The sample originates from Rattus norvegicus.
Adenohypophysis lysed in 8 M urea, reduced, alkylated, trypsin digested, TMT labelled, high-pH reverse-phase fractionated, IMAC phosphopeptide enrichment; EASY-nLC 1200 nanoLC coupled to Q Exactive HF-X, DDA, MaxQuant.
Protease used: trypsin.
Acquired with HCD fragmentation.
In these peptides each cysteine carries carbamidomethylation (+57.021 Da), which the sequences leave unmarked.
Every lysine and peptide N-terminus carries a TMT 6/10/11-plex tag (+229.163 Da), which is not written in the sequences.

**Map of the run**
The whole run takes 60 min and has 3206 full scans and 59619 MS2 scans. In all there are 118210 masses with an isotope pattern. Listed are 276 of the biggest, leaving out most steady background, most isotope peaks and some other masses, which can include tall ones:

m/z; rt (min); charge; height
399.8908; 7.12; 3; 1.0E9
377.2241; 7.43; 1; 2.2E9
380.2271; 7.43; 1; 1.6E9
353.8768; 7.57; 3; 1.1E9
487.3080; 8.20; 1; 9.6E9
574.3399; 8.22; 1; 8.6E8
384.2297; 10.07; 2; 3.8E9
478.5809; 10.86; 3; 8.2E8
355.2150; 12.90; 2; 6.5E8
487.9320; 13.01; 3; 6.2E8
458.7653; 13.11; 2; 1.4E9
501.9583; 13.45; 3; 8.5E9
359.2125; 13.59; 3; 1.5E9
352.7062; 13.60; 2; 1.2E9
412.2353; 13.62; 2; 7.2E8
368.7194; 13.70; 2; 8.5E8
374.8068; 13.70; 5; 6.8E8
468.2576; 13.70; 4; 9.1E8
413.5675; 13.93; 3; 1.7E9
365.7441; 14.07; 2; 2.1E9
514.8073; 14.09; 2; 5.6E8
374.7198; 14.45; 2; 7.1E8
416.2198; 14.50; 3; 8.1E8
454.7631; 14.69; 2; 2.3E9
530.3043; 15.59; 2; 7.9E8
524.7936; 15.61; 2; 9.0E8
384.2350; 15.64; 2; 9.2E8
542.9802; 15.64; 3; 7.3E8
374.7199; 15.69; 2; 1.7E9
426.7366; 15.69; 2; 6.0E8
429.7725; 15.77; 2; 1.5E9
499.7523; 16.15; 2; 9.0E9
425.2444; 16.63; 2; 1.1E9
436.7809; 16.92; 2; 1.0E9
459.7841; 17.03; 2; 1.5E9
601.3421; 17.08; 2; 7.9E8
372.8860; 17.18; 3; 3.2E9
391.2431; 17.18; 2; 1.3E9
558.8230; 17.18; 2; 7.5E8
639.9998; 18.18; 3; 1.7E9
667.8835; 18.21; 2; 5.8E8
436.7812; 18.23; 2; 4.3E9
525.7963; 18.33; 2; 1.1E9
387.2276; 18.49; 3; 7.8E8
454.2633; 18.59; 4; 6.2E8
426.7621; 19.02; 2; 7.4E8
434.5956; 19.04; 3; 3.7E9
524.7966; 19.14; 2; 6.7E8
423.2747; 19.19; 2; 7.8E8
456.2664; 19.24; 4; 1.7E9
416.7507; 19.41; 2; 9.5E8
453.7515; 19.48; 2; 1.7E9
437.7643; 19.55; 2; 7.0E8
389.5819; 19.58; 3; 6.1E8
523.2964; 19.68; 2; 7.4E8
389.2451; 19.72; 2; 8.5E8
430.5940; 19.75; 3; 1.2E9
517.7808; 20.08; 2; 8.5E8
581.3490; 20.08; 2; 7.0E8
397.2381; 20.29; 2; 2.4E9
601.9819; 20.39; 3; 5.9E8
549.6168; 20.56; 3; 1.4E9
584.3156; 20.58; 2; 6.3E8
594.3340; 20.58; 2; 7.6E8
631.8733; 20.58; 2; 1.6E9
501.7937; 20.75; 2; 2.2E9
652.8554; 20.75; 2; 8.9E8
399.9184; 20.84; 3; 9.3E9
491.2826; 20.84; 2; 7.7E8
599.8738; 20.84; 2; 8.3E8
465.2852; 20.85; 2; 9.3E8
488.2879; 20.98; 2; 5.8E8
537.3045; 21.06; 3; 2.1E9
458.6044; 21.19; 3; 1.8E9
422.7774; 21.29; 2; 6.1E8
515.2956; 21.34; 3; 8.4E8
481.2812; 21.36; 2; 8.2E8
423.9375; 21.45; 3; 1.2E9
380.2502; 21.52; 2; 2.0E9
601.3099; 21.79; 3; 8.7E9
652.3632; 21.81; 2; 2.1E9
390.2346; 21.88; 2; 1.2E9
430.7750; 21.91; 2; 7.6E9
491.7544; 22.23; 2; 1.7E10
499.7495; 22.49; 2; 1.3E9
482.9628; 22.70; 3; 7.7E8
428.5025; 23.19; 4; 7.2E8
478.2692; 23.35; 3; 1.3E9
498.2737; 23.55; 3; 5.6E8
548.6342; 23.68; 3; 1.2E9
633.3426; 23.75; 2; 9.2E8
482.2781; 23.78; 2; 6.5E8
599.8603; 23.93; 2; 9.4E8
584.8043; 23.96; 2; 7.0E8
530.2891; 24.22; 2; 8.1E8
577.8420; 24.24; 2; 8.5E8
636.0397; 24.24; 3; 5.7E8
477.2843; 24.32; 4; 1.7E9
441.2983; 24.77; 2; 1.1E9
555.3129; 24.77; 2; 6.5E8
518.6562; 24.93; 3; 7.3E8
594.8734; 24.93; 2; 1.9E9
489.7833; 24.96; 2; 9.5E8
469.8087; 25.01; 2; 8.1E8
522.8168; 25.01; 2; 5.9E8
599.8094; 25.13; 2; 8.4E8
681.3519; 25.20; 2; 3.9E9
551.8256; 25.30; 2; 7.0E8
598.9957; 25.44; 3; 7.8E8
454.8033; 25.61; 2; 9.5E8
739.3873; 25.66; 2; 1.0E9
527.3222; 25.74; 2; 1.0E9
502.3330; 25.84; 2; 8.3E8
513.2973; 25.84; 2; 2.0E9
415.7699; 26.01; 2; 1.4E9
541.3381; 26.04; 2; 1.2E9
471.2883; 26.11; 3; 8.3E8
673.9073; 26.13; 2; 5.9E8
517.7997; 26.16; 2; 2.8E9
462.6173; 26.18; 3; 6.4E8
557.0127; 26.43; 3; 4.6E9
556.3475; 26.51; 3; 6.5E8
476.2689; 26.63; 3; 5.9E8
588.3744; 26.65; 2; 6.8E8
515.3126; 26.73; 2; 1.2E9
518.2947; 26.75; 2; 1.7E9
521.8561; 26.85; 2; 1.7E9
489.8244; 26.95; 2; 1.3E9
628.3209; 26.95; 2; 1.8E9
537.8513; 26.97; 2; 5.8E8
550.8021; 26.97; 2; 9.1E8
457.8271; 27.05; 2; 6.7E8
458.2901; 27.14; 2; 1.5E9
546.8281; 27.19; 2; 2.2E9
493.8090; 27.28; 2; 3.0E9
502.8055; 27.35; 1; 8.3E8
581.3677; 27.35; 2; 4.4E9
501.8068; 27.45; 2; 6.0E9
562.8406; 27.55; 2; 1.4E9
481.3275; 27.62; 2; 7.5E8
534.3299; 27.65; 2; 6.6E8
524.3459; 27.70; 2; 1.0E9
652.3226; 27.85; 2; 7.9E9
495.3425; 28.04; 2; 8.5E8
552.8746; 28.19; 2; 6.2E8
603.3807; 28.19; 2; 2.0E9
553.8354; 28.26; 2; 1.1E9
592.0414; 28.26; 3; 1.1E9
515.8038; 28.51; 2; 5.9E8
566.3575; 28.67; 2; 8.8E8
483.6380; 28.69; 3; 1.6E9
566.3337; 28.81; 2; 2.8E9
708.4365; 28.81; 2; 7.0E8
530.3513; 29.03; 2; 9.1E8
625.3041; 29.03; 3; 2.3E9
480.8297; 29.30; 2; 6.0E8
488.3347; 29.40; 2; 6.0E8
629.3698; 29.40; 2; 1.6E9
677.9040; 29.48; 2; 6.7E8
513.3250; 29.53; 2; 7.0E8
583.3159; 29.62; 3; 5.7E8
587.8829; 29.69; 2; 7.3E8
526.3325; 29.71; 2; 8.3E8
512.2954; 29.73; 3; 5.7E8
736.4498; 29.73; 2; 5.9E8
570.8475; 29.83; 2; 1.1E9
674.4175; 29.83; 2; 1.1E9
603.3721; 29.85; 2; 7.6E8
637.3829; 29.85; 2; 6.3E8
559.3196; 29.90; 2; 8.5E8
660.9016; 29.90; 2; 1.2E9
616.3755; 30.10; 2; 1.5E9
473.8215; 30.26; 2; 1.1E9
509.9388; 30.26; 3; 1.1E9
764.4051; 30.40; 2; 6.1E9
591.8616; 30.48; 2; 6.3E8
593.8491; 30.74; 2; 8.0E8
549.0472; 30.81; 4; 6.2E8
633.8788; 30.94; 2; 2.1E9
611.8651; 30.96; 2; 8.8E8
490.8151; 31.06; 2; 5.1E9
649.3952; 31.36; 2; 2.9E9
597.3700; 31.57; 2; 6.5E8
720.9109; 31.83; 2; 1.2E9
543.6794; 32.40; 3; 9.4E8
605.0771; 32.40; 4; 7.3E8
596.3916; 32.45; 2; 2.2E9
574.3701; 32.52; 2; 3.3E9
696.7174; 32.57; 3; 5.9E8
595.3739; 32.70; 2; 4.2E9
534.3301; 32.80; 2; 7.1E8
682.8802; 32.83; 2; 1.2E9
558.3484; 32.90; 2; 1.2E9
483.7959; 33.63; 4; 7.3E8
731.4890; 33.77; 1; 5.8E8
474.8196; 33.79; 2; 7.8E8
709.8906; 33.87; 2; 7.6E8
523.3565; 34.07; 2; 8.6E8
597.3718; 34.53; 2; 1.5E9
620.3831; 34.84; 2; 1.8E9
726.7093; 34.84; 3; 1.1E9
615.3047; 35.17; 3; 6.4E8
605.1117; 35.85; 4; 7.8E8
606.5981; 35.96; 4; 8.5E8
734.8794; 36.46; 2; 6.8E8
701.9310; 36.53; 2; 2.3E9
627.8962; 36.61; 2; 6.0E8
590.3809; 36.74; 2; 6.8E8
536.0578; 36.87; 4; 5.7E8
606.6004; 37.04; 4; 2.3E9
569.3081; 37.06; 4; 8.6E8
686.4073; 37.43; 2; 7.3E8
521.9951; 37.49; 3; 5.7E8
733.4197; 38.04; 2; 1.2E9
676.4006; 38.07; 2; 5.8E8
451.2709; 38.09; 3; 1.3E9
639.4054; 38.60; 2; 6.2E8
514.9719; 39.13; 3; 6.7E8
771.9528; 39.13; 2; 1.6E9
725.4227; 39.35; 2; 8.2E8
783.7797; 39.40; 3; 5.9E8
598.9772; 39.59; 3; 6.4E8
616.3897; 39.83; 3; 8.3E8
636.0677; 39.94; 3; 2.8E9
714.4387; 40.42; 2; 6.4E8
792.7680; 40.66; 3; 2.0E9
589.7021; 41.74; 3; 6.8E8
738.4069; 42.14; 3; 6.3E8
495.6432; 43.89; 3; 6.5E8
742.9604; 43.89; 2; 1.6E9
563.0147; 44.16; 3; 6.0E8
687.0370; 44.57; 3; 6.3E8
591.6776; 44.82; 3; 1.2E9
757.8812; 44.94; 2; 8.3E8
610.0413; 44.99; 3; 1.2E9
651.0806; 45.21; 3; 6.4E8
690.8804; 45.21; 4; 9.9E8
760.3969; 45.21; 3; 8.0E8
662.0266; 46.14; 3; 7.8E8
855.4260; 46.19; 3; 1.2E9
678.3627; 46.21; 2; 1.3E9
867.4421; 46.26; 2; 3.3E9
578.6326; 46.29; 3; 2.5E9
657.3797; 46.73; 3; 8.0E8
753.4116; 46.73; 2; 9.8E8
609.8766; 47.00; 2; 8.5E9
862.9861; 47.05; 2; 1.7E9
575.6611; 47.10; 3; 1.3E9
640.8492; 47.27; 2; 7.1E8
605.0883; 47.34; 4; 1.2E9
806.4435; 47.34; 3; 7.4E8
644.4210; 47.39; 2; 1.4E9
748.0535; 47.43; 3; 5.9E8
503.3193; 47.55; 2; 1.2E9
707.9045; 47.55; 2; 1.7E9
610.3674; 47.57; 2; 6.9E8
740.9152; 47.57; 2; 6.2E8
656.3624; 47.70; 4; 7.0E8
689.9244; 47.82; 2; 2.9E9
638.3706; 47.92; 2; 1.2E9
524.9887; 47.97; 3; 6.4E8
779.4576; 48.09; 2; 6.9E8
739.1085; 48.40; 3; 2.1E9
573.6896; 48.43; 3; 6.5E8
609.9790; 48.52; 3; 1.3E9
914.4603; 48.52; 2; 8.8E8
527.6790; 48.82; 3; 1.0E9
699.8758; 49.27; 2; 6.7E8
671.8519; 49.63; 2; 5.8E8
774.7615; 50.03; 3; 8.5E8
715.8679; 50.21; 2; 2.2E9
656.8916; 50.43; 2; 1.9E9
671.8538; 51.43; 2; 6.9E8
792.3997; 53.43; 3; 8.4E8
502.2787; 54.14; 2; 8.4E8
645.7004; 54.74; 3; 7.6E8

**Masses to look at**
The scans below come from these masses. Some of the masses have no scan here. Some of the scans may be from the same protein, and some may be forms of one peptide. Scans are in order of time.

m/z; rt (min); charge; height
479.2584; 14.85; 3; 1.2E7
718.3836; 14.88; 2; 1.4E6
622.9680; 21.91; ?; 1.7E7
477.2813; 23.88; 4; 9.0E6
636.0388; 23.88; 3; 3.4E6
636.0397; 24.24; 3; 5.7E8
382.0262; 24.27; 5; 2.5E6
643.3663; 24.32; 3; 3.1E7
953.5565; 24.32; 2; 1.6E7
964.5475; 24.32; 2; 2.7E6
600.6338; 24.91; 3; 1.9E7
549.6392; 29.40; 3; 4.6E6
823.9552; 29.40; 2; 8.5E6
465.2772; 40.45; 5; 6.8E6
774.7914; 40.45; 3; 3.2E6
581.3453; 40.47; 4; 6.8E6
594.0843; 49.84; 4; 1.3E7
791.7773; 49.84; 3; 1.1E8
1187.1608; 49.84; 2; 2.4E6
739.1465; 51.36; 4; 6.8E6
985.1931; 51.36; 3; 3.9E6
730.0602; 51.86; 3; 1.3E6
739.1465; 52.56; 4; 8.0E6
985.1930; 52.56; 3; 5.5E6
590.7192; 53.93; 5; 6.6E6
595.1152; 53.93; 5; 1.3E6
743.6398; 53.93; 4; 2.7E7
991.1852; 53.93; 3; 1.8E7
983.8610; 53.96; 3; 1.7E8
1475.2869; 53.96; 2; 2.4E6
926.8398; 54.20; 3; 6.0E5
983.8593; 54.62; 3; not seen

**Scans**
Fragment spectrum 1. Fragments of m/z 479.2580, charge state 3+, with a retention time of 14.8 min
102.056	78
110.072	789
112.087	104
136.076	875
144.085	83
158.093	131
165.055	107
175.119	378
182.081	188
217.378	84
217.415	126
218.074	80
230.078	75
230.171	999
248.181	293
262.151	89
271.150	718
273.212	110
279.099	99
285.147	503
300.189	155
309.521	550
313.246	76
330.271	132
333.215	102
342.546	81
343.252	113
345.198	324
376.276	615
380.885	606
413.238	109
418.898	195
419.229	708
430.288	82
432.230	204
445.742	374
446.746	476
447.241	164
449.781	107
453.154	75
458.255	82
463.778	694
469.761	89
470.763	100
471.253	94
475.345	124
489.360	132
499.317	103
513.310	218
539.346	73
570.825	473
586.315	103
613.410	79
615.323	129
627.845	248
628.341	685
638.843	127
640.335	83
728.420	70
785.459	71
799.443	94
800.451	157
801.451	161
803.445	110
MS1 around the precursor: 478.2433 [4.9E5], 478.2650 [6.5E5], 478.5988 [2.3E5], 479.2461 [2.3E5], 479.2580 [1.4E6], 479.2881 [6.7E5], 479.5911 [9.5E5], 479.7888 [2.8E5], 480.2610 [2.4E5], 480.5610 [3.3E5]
Matched peaks:
110.072 immonium H
136.076 immonium Y
182.081 y1
230.171 intact tag
279.099 y2-NH3
285.147 b3++
345.198 b1
432.230 b2
463.778 b4++
513.310 b5++
570.825 b6++
627.845 b7++
Proposed peptide: DSHKVDNY (very strong)
Source protein: Prolactin (Prl, P01237)

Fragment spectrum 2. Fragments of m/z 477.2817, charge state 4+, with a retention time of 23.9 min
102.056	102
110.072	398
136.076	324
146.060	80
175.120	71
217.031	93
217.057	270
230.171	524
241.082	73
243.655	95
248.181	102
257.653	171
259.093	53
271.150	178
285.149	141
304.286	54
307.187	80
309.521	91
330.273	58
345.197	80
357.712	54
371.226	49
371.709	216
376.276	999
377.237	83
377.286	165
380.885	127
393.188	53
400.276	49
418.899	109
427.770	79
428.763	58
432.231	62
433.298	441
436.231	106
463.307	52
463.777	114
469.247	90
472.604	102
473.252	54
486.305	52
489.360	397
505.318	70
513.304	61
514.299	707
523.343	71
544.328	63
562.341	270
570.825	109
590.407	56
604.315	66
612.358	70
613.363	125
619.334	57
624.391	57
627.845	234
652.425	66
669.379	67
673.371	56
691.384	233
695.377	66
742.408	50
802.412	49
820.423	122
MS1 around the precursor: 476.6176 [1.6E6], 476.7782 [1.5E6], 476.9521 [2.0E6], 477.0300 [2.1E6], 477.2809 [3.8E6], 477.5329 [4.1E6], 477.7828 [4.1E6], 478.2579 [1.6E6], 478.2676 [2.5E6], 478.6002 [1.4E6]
Against scan 1, the neutral mass is about 470.35 Da heavier. Recurring here: that scan's b1, b2, b3++, b4++, b6++ and b7++. Moved by the same mass: that scan's y1 to 652.425 (y3 here).
Matched peaks:
110.072 immonium H
136.076 immonium Y
230.171 intact tag
285.149 b3++
309.521 b4+++
345.197 b1
376.276 y1
380.885 b6+++
418.899 b7+++
432.231 b2
463.777 b4++
473.252 b8+++
489.360 y2
570.825 b6++
619.334 b7-NH3++
627.845 b7++
652.425 y3
Proposed peptide: DSHKVDNYLK (very strong)
Source protein: Prolactin (Prl, P01237)
Likely co-fragmented peptide: FHVEEEGK, 3+, precursor 478.27. Ions: y2 433.298, b2 514.299, y3 562.341, b3 613.363, y4 691.384, b4 742.408, y5 820.423

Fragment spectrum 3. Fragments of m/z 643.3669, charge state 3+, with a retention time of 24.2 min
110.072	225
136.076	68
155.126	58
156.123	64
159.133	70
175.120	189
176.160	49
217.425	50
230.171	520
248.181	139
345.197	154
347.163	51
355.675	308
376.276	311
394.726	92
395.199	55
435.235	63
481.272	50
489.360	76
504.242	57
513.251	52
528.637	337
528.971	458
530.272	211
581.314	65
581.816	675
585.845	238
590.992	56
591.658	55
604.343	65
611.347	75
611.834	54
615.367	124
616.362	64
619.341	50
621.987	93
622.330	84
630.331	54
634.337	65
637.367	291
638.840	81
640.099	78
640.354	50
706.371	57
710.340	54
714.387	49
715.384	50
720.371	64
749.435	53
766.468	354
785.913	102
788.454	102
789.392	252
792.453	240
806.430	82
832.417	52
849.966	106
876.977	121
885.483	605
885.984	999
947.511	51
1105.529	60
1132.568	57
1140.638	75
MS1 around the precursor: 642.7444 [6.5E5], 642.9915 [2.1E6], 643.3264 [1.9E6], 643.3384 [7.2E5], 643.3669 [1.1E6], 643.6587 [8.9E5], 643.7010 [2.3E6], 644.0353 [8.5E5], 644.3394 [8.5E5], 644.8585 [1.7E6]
Relative to scan 2, this peptide measures about 21.98 Da heavier. Shared peaks include scan 2's b1, y1 and y2. Moved by the same mass, divided by the ion's charge: that scan's b6++ to 581.816, b7++ to 638.840.
Matched peaks:
110.072 immonium H
136.076 immonium Y
230.171 intact tag
345.197 b1
376.276 y1
489.360 y2
528.637 y9+++
528.971 y9+++ isotope
581.816 b6++
637.367 p-H2O+++
638.840 b7++
720.371 b8++
749.435 y4-NH3
766.468 y4
792.453 y9++
Proposed peptide: DSHKVDNYLK, carrying a sodium ion in place of a proton (+21.982 Da) at an undetermined site (strong)
Source protein: Prolactin (Prl, P01237)

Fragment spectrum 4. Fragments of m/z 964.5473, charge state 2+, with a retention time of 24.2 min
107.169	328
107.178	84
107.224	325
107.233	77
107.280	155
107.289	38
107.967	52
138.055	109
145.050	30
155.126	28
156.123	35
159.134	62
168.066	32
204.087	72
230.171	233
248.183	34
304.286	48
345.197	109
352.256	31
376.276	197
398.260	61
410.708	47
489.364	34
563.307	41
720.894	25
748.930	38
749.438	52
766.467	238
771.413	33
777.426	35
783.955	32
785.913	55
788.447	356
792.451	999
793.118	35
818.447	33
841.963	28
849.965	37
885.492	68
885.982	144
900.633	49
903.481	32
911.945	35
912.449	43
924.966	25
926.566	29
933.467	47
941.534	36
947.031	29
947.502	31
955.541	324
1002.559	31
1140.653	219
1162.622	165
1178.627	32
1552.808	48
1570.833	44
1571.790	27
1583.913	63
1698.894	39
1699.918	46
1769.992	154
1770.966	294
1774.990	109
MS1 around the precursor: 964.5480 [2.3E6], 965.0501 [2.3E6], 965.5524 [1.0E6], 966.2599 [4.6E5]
The same neutral mass as scan 3, in a different charge state and at about the same time. The peaks in common include that scan's b1, y1, y2, y4 and y9++.
Matched peaks:
230.171 intact tag
345.197 b1
376.276 y1
489.364 y2
748.930 y8++
749.438 y4-NH3
766.467 y4
792.451 y9++
903.481 y5
955.541 p-H2O++
1002.559 y6
1162.622 b6
1552.808 b9
1583.913 y9
Proposed peptide: DSHKVDNYLK with a sodium ion in place of a proton (+21.982 Da) (unlocalised) (strong)
Source protein: Prolactin (Prl, P01237)

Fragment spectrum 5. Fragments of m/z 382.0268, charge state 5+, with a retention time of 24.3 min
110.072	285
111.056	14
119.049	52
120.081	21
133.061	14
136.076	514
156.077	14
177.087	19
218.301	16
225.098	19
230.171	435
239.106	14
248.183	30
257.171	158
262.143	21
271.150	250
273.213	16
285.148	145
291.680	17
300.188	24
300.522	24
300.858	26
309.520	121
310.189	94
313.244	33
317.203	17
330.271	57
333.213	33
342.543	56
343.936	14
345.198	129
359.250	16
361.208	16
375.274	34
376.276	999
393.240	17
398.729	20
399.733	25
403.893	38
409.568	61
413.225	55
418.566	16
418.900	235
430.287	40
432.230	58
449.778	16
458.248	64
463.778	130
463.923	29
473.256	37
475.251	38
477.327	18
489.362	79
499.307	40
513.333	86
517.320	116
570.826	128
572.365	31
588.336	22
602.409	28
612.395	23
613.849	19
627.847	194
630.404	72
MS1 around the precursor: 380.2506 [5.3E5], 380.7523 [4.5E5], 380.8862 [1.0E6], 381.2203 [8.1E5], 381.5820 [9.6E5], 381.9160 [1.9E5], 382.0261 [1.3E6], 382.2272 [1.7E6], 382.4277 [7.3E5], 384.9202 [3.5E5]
Same neutral mass as scan 2, at another charge and at about the same time. The peaks in common include that scan's b4++, b4+++, b6++, b7++, b7+++, b8+++, y1 and y2.
Matched peaks:
110.072 immonium H
136.076 immonium Y
225.098 int SH
230.171 intact tag
285.148 b3++
309.520 b4+++
317.203 a1
342.543 b5+++
345.198 b1
359.250 y1-NH3
376.276 y1
418.900 b7+++
432.230 b2
463.778 b4++
473.256 b8+++
489.362 y2
570.826 b6++
572.365 int KVD
627.847 b7++
Proposed peptide: DSHKVDNYLK (very strong)
Source protein: Prolactin (Prl, P01237)

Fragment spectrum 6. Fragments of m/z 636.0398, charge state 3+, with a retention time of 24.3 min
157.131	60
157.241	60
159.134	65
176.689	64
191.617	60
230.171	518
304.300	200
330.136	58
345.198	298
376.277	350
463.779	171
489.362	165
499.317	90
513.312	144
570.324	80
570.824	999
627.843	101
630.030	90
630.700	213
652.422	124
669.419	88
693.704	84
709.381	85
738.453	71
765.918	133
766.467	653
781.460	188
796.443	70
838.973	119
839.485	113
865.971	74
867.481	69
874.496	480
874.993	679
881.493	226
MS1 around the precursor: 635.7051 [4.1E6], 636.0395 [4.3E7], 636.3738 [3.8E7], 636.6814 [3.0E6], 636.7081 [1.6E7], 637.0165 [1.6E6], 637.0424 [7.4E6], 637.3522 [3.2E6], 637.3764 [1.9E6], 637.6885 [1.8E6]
Same neutral mass as scan 5, at another charge and at about the same time. Recurring here: scan 5's b1, b4++, b6++, b7++, y1 and y2.
Matched peaks:
230.171 intact tag
345.198 b1
376.277 y1
463.779 b4++
489.362 y2
513.312 b5++
570.824 b6++
627.843 b7++
630.030 p-H2O+++
652.422 y3
669.419 y7++
709.381 b8++
765.918 b9++
766.467 y4
781.460 y9++
881.493 y5
Proposed peptide: DSHKVDNYLK (very strong)
Source protein: Prolactin (Prl, P01237)

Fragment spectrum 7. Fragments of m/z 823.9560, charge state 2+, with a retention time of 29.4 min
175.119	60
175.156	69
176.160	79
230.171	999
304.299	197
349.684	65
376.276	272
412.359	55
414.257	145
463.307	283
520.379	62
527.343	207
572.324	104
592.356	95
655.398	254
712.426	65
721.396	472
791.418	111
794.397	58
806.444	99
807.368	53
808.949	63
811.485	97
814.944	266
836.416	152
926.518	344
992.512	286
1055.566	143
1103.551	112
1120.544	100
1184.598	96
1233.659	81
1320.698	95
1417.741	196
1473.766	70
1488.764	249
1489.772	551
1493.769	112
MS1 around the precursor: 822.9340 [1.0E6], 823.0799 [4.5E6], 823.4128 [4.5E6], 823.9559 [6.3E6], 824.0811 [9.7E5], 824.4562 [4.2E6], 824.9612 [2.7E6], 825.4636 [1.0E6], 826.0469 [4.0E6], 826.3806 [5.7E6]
Matched peaks:
230.171 intact tag
376.276 y1
414.257 b2
463.307 y2
527.343 b3
592.356 y3
655.398 b4
712.426 b5
721.396 y4
811.485 b6
814.944 p-H2O++
836.416 y5
926.518 b7
992.512 y7
1055.566 b8
1103.551 y8-NH3
1184.598 b9
1233.659 y9
1320.698 y10
Proposed peptide: PSLQGVDEESK (very strong)
Source protein: Prolactin (Prl, P01237)

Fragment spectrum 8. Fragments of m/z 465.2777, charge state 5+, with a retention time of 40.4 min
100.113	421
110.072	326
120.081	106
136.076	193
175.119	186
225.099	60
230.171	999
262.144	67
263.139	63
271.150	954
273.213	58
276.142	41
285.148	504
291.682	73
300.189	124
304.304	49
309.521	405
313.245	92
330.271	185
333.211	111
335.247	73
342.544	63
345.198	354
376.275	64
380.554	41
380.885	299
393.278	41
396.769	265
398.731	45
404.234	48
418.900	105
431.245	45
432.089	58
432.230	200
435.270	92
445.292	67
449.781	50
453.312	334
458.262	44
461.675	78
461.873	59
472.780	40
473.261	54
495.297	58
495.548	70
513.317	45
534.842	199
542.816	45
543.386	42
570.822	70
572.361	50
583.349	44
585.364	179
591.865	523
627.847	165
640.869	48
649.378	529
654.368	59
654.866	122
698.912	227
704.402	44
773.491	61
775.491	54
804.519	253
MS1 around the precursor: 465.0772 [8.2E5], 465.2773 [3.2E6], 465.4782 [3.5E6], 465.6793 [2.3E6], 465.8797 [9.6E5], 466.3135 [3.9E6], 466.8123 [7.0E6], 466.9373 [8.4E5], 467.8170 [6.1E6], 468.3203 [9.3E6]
Relative to scan 2, the neutral mass is about 416.25 Da heavier. Recurring here: scan 2's b1, b2, b3++, b4+++, b6++, b6+++, b7++ and b7+++.
Matched peaks:
110.072 immonium H
120.081 immonium F
136.076 immonium Y
175.119 y1
225.099 int SH
230.171 intact tag
276.142 b3-H2O++
285.148 b3++
309.521 b4+++
342.544 b5+++
345.198 b1
380.885 b6+++
396.769 y4++
404.234 a2
418.900 b7+++
432.230 b2
435.270 y3
453.312 y5++
461.675 p-H2O^5
461.873 p-NH3^5
513.317 b5++
534.842 y6++
570.822 b6++
572.361 int KVD
583.349 y7-NH3++
585.364 y10+++
591.865 y7++
627.847 b7++
640.869 y8-NH3++
649.378 y8++
698.912 y9++
Proposed peptide: DSHKVDNYLKFLR (very strong)
Source protein: Prolactin (Prl, P01237)

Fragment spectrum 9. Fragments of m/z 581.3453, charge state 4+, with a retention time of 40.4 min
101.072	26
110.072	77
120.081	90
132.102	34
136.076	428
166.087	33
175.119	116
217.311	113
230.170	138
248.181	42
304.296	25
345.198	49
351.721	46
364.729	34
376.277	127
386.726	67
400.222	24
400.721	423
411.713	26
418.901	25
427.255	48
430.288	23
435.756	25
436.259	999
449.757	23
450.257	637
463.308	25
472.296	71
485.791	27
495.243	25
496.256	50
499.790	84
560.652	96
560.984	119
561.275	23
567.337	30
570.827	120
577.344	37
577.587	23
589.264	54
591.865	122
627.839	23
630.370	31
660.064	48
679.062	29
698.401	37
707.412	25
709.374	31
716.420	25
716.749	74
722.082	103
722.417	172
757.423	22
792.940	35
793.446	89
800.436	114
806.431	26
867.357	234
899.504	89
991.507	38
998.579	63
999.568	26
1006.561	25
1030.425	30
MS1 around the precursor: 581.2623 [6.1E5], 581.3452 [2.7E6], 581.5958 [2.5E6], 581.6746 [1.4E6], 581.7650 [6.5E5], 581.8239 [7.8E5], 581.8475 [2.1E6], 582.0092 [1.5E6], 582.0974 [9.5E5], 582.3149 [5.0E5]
The same neutral mass as scan 8, in a different charge state and at about the same time. Recurring here: that scan's b1, b6++, b7++, b7+++, y1 and y7++.
Matched peaks:
110.072 immonium H
120.081 immonium F
136.076 immonium Y
175.119 y1
230.170 intact tag
345.198 b1
418.901 b7+++
570.827 b6++
591.865 y7++
627.839 b7++
660.064 y12+++
679.062 b11+++
709.374 b8++
716.749 b12+++
Proposed peptide: DSHKVDNYLKFLR (strong)
Source protein: Prolactin (Prl, P01237)

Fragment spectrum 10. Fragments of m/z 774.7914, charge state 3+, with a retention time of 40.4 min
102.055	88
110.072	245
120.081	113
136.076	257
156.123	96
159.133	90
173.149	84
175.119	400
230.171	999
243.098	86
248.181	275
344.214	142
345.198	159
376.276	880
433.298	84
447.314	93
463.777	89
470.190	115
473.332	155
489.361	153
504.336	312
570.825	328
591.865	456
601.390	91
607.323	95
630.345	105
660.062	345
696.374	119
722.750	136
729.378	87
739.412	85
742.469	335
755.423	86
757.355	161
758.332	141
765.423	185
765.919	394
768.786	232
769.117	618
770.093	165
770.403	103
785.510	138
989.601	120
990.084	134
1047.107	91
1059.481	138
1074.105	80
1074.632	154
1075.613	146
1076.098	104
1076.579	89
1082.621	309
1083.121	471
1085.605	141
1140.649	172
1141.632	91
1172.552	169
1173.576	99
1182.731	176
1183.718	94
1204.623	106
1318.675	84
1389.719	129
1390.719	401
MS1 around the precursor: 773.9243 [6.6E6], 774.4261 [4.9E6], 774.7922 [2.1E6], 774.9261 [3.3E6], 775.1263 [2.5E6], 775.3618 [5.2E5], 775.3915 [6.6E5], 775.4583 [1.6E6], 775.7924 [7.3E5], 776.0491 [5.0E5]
The same neutral mass as scan 8, at another charge and at about the same time. Recurring here: scan 8's b1, b6++, y1 and y7++.
Matched peaks:
110.072 immonium H
120.081 immonium F
136.076 immonium Y
175.119 y1
230.171 intact tag
345.198 b1
463.777 b4++
570.825 b6++
591.865 y7++
660.062 y12+++
765.919 b9++
768.786 p-H2O+++
769.117 p-NH3+++
989.601 y12++
1074.632 b12++
1140.649 b6
1182.731 y7
Proposed peptide: DSHKVDNYLKFLR (strong)
Source protein: Prolactin (Prl, P01237)

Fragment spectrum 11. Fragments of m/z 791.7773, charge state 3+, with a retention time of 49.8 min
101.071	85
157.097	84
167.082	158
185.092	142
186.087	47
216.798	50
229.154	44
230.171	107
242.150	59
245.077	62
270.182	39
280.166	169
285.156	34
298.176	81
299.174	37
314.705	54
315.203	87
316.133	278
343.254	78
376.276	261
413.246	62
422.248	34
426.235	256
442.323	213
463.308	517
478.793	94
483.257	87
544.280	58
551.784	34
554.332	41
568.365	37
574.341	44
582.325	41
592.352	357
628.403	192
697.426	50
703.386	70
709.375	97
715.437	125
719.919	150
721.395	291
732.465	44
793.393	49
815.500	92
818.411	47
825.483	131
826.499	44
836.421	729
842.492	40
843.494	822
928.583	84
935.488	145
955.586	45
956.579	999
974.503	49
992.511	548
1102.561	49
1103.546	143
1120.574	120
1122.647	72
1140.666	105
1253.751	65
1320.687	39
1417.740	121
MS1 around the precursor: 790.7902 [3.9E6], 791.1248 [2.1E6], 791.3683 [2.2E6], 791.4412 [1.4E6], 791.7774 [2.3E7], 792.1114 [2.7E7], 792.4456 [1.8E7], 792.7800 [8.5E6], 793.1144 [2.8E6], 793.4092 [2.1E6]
Against scan 7, the neutral mass is about 726.41 Da heavier. The peaks in common include that scan's y1, y2, y3, y4, y5, y7 and y10. Shifted by that mass: scan 7's b2 to 1140.666 (b8 here), b3 to 1253.751 (b9 here).
Matched peaks:
101.071 immonium Q
157.097 int GV
167.082 int PS-H2O
185.092 int PS
186.087 int QG
230.171 intact tag
242.150 int QL
245.077 int DE
280.166 int LPS-H2O
285.156 int QGV
298.176 int LPS
299.174 int LQG
343.254 b1
376.276 y1
426.235 int SQLP
442.323 b2
463.308 y2
483.257 int PSLQG
551.784 y8-H2O++
574.341 y3-H2O
582.325 int PSLQGV
592.352 y3
628.403 b3
697.426 b4-H2O
703.386 y4-H2O
709.375 y11++
715.437 b4
721.395 y4
815.500 a5
818.411 y5-H2O
825.483 b5-H2O
836.421 y5
843.494 b5
928.583 a6
935.488 y6
956.579 b6
974.503 y7-H2O
992.511 y7
1102.561 y8-H2O
1103.546 y8-NH3
1120.574 y8
1122.647 b8-H2O
1140.666 b8
1253.751 b9
1320.687 y10
1417.740 y11
Proposed peptide: LVWSQLPSLQGVDEESK (very strong)
Source protein: Prolactin (Prl, P01237)

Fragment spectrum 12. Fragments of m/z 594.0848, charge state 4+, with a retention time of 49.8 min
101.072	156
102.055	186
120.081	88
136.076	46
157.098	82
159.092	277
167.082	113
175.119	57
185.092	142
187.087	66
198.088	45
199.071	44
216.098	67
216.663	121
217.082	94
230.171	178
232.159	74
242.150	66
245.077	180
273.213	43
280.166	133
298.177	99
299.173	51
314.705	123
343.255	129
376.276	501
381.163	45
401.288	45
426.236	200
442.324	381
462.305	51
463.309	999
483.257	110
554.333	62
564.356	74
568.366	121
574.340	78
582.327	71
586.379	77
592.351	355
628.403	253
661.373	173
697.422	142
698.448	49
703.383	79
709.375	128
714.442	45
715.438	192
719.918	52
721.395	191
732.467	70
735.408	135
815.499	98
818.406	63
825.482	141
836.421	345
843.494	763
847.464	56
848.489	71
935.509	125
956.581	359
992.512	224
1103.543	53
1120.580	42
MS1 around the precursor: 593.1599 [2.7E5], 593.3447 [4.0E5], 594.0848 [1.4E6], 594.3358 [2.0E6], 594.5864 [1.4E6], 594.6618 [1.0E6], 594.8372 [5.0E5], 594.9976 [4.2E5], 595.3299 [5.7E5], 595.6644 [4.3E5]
The same neutral mass as scan 11, in a different charge state and at about the same time. Shared peaks include that scan's y1, y2, y3, y4, y5, y7, y8 and y11++.
Matched peaks:
101.072 immonium Q
102.055 immonium E
157.098 int GV
159.092 immonium W
167.082 int PS-H2O
185.092 int PS
198.088 int SQ-H2O
199.071 int ES-H2O
216.098 int SQ
217.082 int ES
230.171 intact tag
232.159 y2++
242.150 int QL
245.077 int DE
280.166 int LPS-H2O
298.177 int LPS
299.173 int LQG
343.255 b1
376.276 y1
426.236 int SQLP
442.324 b2
463.309 y2
483.257 int PSLQG
574.340 y3-H2O
582.327 int PSLQGV
592.351 y3
628.403 b3
697.422 b4-H2O
703.383 y4-H2O
709.375 y11++
715.438 b4
721.395 y4
815.499 a5
818.406 y5-H2O
825.482 b5-H2O
836.421 y5
843.494 b5
956.581 b6
992.512 y7
1103.543 y8-NH3
1120.580 y8
Proposed peptide: LVWSQLPSLQGVDEESK (very strong)
Source protein: Prolactin (Prl, P01237)

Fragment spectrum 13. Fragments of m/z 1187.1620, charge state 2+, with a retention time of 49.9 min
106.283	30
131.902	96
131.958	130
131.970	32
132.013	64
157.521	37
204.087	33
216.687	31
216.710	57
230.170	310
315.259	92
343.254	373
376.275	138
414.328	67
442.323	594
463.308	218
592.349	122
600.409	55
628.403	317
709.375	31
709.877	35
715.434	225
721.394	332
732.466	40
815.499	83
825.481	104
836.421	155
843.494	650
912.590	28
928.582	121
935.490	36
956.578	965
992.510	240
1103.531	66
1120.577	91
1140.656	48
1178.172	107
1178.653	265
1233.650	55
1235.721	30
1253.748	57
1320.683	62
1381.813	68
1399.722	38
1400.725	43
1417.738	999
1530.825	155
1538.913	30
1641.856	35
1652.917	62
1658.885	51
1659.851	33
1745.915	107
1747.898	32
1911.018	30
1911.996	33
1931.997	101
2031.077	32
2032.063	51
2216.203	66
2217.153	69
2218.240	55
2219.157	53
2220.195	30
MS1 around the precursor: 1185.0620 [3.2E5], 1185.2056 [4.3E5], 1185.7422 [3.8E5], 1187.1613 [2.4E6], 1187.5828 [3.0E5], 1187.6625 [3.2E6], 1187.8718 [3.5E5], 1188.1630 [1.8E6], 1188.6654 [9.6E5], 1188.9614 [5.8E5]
The same neutral mass as scan 11, in a different charge state and at about the same time. The peaks in common include that scan's y4, y5, y6, y7, y8, y10, y11 and y11++.
Matched peaks:
230.170 intact tag
315.259 a1
343.254 b1
376.275 y1
414.328 a2
442.323 b2
463.308 y2
592.349 y3
600.409 a3
628.403 b3
709.375 y11++
709.877 y11++ isotope
715.434 b4
721.394 y4
815.499 a5
825.481 b5-H2O
836.421 y5
843.494 b5
928.582 a6
935.490 y6
956.578 b6
992.510 y7
1120.577 y8
1140.656 b8
1178.653 p-NH3++
1233.650 y9
1253.748 b9
1320.683 y10
1381.813 b10
1399.722 y11-H2O
1400.725 y11-NH3
1417.738 y11
1530.825 y12
1641.856 y13-NH3
1652.917 b13
1658.885 y13
1745.915 y14
1911.018 b15
1931.997 y15
2031.077 y16
Proposed peptide: LVWSQLPSLQGVDEESK (very strong)
Source protein: Prolactin (Prl, P01237)

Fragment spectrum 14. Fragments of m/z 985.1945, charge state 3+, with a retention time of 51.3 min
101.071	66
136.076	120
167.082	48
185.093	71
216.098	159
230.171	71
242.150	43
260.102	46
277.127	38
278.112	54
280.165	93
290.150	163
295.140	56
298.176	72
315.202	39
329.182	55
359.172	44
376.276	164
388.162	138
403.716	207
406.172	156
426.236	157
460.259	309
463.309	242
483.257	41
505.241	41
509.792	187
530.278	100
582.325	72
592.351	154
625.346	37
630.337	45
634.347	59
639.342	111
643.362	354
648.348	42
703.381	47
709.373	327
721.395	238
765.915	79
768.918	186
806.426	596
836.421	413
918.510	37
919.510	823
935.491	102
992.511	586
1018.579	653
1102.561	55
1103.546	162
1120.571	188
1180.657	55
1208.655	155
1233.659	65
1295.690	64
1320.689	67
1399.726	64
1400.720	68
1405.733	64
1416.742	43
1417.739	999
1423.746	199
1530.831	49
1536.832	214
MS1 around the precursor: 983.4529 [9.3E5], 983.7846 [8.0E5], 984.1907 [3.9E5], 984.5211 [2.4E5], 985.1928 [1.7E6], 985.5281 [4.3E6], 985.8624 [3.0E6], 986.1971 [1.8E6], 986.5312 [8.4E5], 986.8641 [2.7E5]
Compared with scan 12, the neutral mass is about 580.25 Da heavier. Shared peaks include scan 12's y1, y2, y3, y4, y5, y7, y8 and y11++. Shifted by that mass: scan 12's b3 to 1208.655 (b8 here), b4 to 1295.690 (b9 here), b5 to 1423.746 (b10 here), b6 to 1536.832 (b11 here).
Matched peaks:
101.071 immonium Q
136.076 immonium Y
167.082 int PS-H2O
185.093 int PS
216.098 int SQ
230.171 intact tag
242.150 int QL
260.102 int W(+3.99)S-H2O
278.112 int W(+3.99)S
280.165 int LPS-H2O
290.150 int VW(+3.99)
298.176 int LPS
329.182 int SQL
376.276 y1
388.162 int W(+3.99)SQ-H2O
406.172 int W(+3.99)SQ
426.236 int SQLP
463.309 y2
483.257 int PSLQG
505.241 int VW(+3.99)SQ
530.278 b3
582.325 int PSLQGV
592.351 y3
625.346 b4-H2O
643.362 b4
703.381 y4-H2O
709.373 y11++
721.395 y4
765.915 y12++
806.426 b5
836.421 y5
919.510 b6
935.491 y6
992.511 y7
1018.579 b7
1102.561 y8-H2O
1103.546 y8-NH3
1120.571 y8
1180.657 a8
1208.655 b8
1233.659 y9
1295.690 b9
1320.689 y10
1399.726 y11-H2O
1400.720 y11-NH3
1405.733 b10-H2O
1417.739 y11
1423.746 b10
1530.831 y12
1536.832 b11
Proposed peptide: GNEIYLVW(+3.99)SQLPSLQGVDEESK (strong)
Source protein: Prolactin (Prl, P01237)

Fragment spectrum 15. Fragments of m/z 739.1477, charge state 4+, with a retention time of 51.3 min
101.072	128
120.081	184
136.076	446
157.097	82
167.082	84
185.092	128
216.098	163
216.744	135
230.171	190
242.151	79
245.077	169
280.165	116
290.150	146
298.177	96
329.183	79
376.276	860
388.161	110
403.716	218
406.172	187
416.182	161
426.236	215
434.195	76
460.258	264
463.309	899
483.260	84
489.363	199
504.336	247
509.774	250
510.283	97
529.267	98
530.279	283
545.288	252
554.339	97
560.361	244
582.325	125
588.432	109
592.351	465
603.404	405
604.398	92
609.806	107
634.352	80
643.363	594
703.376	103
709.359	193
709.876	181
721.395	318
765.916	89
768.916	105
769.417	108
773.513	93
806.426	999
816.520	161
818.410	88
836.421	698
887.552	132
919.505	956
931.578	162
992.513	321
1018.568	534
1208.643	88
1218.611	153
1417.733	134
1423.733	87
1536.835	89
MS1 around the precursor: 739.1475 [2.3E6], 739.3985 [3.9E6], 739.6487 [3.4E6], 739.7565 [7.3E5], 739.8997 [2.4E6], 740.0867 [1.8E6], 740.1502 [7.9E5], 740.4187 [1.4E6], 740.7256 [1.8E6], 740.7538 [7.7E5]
Same neutral mass as scan 14, in a different charge state and at about the same time. The peaks in common include scan 14's y1, y2, y3, y4, y5, y7, y11 and y12++.
Matched peaks:
101.072 immonium Q
136.076 immonium Y
157.097 int GV
167.082 int PS-H2O
185.092 int PS
216.098 int SQ
230.171 intact tag
242.151 int QL
245.077 int DE
280.165 int LPS-H2O
290.150 int VW(+3.99)
298.177 int LPS
329.183 int SQL
376.276 y1
388.161 int W(+3.99)SQ-H2O
406.172 int W(+3.99)SQ
426.236 int SQLP
463.309 y2
483.260 int PSLQG
530.279 b3
582.325 int PSLQGV
592.351 y3
643.363 b4
703.376 y4-H2O
721.395 y4
765.916 y12++
806.426 b5
818.410 y5-H2O
836.421 y5
919.505 b6
992.513 y7
1018.568 b7
1208.643 b8
1417.733 y11
1423.733 b10
1536.835 b11
Proposed peptide: GNEIYLVW(+3.99)SQLPSLQGVDEESK (strong)
Source protein: Prolactin (Prl, P01237)

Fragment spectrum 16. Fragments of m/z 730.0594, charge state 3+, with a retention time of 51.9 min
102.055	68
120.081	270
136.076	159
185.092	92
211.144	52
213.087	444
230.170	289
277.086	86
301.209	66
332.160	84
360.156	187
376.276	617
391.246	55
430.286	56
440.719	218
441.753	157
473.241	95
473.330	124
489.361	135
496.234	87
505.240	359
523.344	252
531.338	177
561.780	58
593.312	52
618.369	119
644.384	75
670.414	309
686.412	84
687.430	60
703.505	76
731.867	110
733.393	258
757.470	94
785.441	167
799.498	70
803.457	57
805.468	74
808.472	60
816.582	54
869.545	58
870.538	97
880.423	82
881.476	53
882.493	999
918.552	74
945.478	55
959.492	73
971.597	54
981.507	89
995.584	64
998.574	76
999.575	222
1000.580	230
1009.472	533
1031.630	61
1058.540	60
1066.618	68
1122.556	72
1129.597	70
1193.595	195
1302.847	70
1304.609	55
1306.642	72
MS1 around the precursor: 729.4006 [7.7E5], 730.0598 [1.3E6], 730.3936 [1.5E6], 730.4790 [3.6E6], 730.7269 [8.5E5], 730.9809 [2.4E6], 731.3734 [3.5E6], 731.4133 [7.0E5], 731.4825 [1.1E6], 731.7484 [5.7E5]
Matched peaks:
102.055 immonium E
120.081 immonium F
185.092 int PD-CO
211.144 int LP
213.087 int PD
230.170 intact tag
277.086 int M(+15.99)E
360.156 int PDF
376.276 y1
441.753 y5++
473.241 int LPDF
523.344 y2
531.338 b3
618.369 b4
670.414 y3
733.393 b5
785.441 y4
880.423 b6
882.493 y5
945.478 b7-CH4SO
995.584 y6
1009.472 b7
1066.618 y7
1122.556 b8
1129.597 b9-CH4SO
1193.595 b9
Proposed peptide: TSISDM(+15.99)ELALPDFFK (very strong)
Source protein: Cartilage associated protein (Crtap, A0A096MK61)
Likely co-fragmented peptide: ATELLTLLK, 2+, precursor 730.48. Ions: y2 489.361, b4 644.384, b5 757.470, y5 816.582, b7 971.597

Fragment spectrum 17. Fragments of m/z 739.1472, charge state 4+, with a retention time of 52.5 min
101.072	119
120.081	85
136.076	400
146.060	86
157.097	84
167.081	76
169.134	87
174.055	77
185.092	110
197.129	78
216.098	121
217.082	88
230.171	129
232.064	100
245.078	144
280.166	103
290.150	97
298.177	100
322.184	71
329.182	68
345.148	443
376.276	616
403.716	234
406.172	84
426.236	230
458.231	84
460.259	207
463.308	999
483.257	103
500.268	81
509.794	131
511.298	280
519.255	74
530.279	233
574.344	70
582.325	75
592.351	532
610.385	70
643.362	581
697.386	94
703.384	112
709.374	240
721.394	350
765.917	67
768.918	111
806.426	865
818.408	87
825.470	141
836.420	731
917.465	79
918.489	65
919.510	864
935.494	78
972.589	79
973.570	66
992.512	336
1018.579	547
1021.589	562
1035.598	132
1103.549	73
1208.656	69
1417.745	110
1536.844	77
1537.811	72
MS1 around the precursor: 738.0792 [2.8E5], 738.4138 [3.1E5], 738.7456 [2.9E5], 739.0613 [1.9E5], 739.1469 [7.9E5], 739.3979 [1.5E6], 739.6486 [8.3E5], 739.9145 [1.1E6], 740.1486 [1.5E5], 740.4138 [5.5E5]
Same neutral mass as scan 14, at another charge. Shared peaks include that scan's y3, y4, y5, y6, y7, y11, y11++ and y12++.
Matched peaks:
101.072 immonium Q
136.076 immonium Y
157.097 int GV
167.081 int PS-H2O
185.092 int PS
216.098 int SQ
217.082 int ES
230.171 intact tag
245.078 int DE
280.166 int LPS-H2O
290.150 int VW(+3.99)
298.177 int LPS
329.182 int SQL
376.276 y1
406.172 int W(+3.99)SQ
426.236 int SQLP
463.308 y2
483.257 int PSLQG
519.255 int W(+3.99)SQL
530.279 b3
574.344 y3-H2O
582.325 int PSLQGV
592.351 y3
643.362 b4
703.384 y4-H2O
709.374 y11++
721.394 y4
765.917 y12++
806.426 b5
818.408 y5-H2O
836.420 y5
919.510 b6
935.494 y6
992.512 y7
1018.579 b7
1103.549 y8-NH3
1208.656 b8
1417.745 y11
Proposed peptide: GNEIYLVW(+3.99)SQLPSLQGVDEESK (strong)
Source protein: Prolactin (Prl, P01237)

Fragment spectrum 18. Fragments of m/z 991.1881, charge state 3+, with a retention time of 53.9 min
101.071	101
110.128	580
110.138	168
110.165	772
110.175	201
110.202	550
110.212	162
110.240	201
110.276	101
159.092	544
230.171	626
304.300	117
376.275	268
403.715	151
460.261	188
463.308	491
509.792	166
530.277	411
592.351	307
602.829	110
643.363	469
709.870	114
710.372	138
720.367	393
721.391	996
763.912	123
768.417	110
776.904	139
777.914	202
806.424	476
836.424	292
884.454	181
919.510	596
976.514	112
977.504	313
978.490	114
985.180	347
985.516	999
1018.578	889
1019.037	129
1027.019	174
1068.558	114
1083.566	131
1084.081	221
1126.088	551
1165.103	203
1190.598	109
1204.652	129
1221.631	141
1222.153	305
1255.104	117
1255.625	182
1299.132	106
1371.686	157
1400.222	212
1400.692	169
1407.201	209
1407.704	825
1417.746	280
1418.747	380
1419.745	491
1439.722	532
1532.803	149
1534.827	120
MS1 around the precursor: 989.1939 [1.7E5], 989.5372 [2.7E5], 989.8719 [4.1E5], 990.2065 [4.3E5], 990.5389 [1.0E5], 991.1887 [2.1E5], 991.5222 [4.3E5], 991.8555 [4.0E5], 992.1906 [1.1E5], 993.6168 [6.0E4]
Compared with scan 15, this peptide measures about 17.98 Da heavier. Shared peaks include that scan's b4, b5, b6, b7, y1, y2, y3 and y4.
Matched peaks:
101.071 immonium Q
159.092 immonium W
230.171 intact tag
376.275 y1
463.308 y2
530.277 b3
592.351 y3
643.363 b4
720.367 y11++
721.391 y4
776.904 y12++
806.424 b5
884.454 y14++
919.510 b6
985.180 p-H2O+++
985.516 p-NH3+++
1018.578 b7
1027.019 y16++
1083.566 y17++
1165.103 y18++
1204.652 b8
1221.631 y19++
1255.625 y9
1419.745 b10
1439.722 y11
Proposed peptide: GNEIYLVWSQLPSLQGVDEESK + a sodium ion in place of a proton (+21.982 Da) (site open) (strong)
Source protein: Prolactin (Prl, P01237)

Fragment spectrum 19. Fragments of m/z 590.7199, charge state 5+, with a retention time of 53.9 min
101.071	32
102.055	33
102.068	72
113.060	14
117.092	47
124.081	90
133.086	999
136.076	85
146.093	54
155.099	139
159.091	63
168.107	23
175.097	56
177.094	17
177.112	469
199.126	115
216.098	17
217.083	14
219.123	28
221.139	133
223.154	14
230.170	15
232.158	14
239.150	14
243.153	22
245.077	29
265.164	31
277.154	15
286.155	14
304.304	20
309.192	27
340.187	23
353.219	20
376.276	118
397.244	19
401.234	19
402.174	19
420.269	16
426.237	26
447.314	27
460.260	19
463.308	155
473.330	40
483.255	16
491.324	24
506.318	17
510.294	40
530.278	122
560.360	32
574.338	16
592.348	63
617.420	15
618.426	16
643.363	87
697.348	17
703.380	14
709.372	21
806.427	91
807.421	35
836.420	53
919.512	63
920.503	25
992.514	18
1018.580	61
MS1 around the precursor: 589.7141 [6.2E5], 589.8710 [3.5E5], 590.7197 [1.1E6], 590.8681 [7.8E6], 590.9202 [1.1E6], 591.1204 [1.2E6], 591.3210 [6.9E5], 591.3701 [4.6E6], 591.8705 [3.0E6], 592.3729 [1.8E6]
Against scan 17, the neutral mass is about 4.00 Da lighter. Recurring here: scan 17's b6, b7, y1, y2, y3, y5, y7 and y11++.
Matched peaks:
101.071 immonium Q
102.055 immonium E
136.076 immonium Y
159.091 immonium W
223.154 y2-H2O++
230.170 intact tag
232.158 y2++
376.276 y1
401.234 b2
402.174 int WSQ
426.237 int SQLP
463.308 y2
483.255 int PSLQG
530.278 b3
574.338 y3-H2O
592.348 y3
643.363 b4
703.380 y4-H2O
709.372 y11++
806.427 b5
836.420 y5
919.512 b6
992.514 y7
1018.580 b7
Proposed peptide: GNEIYLVWSQLPSLQGVDEESK (very strong)
Source protein: Prolactin (Prl, P01237)

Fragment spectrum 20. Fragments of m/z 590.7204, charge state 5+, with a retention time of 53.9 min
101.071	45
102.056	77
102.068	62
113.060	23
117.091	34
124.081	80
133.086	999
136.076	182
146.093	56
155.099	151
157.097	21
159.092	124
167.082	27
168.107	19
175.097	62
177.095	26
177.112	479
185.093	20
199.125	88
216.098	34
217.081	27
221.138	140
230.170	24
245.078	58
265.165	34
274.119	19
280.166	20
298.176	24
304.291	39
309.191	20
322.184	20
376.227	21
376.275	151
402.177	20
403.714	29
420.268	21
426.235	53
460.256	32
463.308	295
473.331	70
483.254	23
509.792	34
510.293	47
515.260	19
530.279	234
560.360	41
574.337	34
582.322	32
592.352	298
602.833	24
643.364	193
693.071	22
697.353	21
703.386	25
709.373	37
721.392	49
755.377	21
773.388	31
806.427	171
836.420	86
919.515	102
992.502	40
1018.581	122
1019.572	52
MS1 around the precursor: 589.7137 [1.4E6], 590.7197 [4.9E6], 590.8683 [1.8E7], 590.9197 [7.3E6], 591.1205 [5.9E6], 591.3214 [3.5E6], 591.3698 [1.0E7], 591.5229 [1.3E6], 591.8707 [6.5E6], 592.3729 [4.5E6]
Same precursor as scan 19 and at about the same time. Recurring here: that scan's b6, b7, y1, y2, y3, y5, y7 and y11++.
Matched peaks:
101.071 immonium Q
102.056 immonium E
136.076 immonium Y
159.092 immonium W
230.170 intact tag
280.166 int LPS-H2O
298.176 int LPS
376.227 int YLV
376.275 y1
402.177 int WSQ
426.235 int SQLP
463.308 y2
483.254 int PSLQG
515.260 int WSQL
530.279 b3
574.337 y3-H2O
582.322 int PSLQGV
592.352 y3
643.364 b4
703.386 y4-H2O
709.373 y11++
721.392 y4
806.427 b5
836.420 y5
919.515 b6
992.502 y7
1018.581 b7
Proposed peptide: GNEIYLVWSQLPSLQGVDEESK (very strong)
Source protein: Prolactin (Prl, P01237)

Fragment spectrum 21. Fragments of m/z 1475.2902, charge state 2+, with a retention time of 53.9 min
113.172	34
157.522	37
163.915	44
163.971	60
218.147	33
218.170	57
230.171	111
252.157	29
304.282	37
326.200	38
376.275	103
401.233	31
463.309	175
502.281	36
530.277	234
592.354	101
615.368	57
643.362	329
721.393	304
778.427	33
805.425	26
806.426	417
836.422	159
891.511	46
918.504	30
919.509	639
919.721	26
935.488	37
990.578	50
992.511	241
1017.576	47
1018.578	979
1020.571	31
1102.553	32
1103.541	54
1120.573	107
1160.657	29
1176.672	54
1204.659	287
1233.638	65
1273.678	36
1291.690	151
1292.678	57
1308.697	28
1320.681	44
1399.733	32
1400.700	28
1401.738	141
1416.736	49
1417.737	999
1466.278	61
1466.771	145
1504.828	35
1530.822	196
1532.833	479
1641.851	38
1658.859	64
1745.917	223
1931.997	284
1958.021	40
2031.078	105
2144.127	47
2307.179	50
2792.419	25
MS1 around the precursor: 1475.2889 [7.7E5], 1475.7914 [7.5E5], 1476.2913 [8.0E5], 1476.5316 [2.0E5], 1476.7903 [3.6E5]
The same neutral mass as scan 20, in a different charge state and at about the same time. The peaks in common include that scan's b6, b7, y1, y2, y3, y4, y5 and y7.
Matched peaks:
230.171 intact tag
376.275 y1
401.233 b2
463.309 y2
502.281 a3
530.277 b3
592.354 y3
615.368 a4
643.362 b4
721.393 y4
778.427 a5
806.426 b5
836.422 y5
891.511 a6
919.509 b6
935.488 y6
990.578 a7
992.511 y7
1018.578 b7
1102.553 y8-H2O
1103.541 y8-NH3
1120.573 y8
1204.659 b8
1273.678 b9-H2O
1291.690 b9
1320.681 y10
1399.733 y11-H2O
1400.700 y11-NH3
1401.738 b10-H2O
1417.737 y11
1466.278 p-H2O++
1466.771 p-NH3++
1504.828 a11
1530.822 y12
1532.833 b11
1641.851 y13-NH3
1745.917 y14
1931.997 y15
2031.078 y16
2144.127 y17
Proposed peptide: GNEIYLVWSQLPSLQGVDEESK (very strong)
Source protein: Prolactin (Prl, P01237)

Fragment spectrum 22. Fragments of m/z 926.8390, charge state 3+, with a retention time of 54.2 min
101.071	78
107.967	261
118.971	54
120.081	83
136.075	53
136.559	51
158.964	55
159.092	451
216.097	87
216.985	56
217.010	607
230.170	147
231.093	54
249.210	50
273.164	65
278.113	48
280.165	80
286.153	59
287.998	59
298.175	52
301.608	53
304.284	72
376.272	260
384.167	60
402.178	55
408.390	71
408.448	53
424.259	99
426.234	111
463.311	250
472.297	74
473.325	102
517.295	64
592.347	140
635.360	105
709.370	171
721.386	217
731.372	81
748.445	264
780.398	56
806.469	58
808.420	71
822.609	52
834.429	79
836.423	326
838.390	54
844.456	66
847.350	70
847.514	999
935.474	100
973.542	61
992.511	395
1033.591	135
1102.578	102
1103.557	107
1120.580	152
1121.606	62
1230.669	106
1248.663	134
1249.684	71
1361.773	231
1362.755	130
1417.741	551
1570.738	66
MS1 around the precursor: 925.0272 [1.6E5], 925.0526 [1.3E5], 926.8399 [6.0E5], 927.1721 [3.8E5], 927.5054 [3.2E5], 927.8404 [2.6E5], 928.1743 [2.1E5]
Relative to scan 19, the neutral mass is about 171.07 Da lighter. Recurring here: scan 19's y1, y2, y3, y5, y7 and y11++. Shifted by that mass: scan 19's b4 to 472.297 (b2 here), b5 to 635.360 (b3 here), b6 to 748.445 (b4 here), b7 to 847.514 (b5 here).
Matched peaks:
101.071 immonium Q
136.075 immonium Y
159.092 immonium W
216.097 int SQ
230.170 intact tag
280.165 int LPS-H2O
286.153 int VW
298.175 int LPS
376.272 y1
384.167 int WSQ-H2O
402.178 int WSQ
426.234 int SQLP
463.311 y2
472.297 b2
592.347 y3
635.360 b3
709.370 y11++
721.386 y4
748.445 b4
836.423 y5
847.514 b5
935.474 y6
992.511 y7
1033.591 b6
1102.578 y8-H2O
1103.557 y8-NH3
1120.580 y8
1230.669 b8-H2O
1248.663 b8
1361.773 b9
1417.741 y11
Proposed peptide: EIYLVWSQLPSLQGVDEESK (very strong)
Source protein: Prolactin (Prl, P01237)

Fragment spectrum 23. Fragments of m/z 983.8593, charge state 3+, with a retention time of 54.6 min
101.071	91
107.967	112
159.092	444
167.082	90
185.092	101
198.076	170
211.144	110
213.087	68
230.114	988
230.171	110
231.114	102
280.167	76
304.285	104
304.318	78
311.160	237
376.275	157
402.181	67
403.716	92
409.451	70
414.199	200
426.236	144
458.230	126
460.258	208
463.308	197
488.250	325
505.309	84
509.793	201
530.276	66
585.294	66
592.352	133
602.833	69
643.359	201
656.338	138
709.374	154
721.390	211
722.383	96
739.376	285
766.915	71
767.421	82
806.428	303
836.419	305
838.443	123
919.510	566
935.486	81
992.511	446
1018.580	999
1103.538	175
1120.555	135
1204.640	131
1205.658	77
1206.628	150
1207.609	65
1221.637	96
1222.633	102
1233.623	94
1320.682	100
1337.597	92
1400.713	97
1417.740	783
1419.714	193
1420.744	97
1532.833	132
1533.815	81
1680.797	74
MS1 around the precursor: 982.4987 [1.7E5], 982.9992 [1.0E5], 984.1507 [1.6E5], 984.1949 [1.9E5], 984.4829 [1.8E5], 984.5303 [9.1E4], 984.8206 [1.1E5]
The same neutral mass as scan 19, at another charge. Recurring here: that scan's b6, b7, y1, y2, y3, y5, y7 and y11++.
Matched peaks:
101.071 immonium Q
159.092 immonium W
167.082 int PS-H2O
185.092 int PS
211.144 int LP
230.171 intact tag
376.275 y1
426.236 int SQLP
463.308 y2
488.250 y7-NH3++
530.276 b3
592.352 y3
643.359 b4
709.374 y11++
721.390 y4
806.428 b5
836.419 y5
919.510 b6
935.486 y6
992.511 y7
1018.580 b7
1103.538 y8-NH3
1120.555 y8
1204.640 b8
1320.682 y10
1400.713 y11-NH3
1417.740 y11
1532.833 b11
Proposed peptide: GNEIYLVWSQLPSLQGVDEESK (very strong)
Source protein: Prolactin (Prl, P01237)

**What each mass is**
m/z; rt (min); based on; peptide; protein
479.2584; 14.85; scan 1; DSHKVDNY; Prl
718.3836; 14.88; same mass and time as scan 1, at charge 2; DSHKVDNY; Prl
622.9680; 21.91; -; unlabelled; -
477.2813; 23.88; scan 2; DSHKVDNYLK; Prl
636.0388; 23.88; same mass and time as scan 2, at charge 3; DSHKVDNYLK; Prl
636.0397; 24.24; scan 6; DSHKVDNYLK; Prl
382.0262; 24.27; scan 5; DSHKVDNYLK; Prl
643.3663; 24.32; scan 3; DSHKVDNYLK plus a sodium ion in place of a proton (+21.982 Da), site not determined; Prl
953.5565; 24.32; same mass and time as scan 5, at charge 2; DSHKVDNYLK; Prl
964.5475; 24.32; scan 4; DSHKVDNYLK with a sodium ion in place of a proton (+21.982 Da); the site is not settled; Prl
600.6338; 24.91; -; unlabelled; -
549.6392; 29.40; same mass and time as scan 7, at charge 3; PSLQGVDEESK; Prl
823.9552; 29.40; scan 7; PSLQGVDEESK; Prl
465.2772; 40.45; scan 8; DSHKVDNYLKFLR; Prl
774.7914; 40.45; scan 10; DSHKVDNYLKFLR; Prl
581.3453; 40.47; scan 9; DSHKVDNYLKFLR; Prl
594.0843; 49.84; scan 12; LVWSQLPSLQGVDEESK; Prl
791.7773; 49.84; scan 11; LVWSQLPSLQGVDEESK; Prl
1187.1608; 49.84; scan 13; LVWSQLPSLQGVDEESK; Prl
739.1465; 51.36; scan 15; GNEIYLVW(+3.99)SQLPSLQGVDEESK; Prl
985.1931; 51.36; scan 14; GNEIYLVW(+3.99)SQLPSLQGVDEESK; Prl
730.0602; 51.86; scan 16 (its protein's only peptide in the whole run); TSISDM(+15.99)ELALPDFFK; Crtap (rests on one peptide)
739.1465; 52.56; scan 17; GNEIYLVW(+3.99)SQLPSLQGVDEESK; Prl
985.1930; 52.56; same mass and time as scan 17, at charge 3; GNEIYLVW(+3.99)SQLPSLQGVDEESK; Prl
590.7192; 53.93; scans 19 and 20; GNEIYLVWSQLPSLQGVDEESK; Prl
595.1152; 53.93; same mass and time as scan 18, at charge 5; GNEIYLVWSQLPSLQGVDEESK plus a sodium ion in place of a proton (+21.982 Da), site not determined; Prl
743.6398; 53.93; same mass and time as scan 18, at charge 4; GNEIYLVWSQLPSLQGVDEESK, carrying a sodium ion in place of a proton (+21.982 Da) at an undetermined site; Prl
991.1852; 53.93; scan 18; GNEIYLVWSQLPSLQGVDEESK with a sodium ion in place of a proton (+21.982 Da); the site is not settled; Prl
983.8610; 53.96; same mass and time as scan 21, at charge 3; GNEIYLVWSQLPSLQGVDEESK; Prl
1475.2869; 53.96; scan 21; GNEIYLVWSQLPSLQGVDEESK; Prl
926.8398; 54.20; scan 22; EIYLVWSQLPSLQGVDEESK; Prl
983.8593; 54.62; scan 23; GNEIYLVWSQLPSLQGVDEESK; Prl

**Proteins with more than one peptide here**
- Scans 1, 2, 3, 4, 5, 6, 7, 8, 9, 10, 11, 12, 13, 14, 15, 17, 18, 19, 20, 21, 22 and 23: 7 peptides of Prolactin (Prl, P01237). These scans cover residues 170-191 and 205-217 of its 226 residues.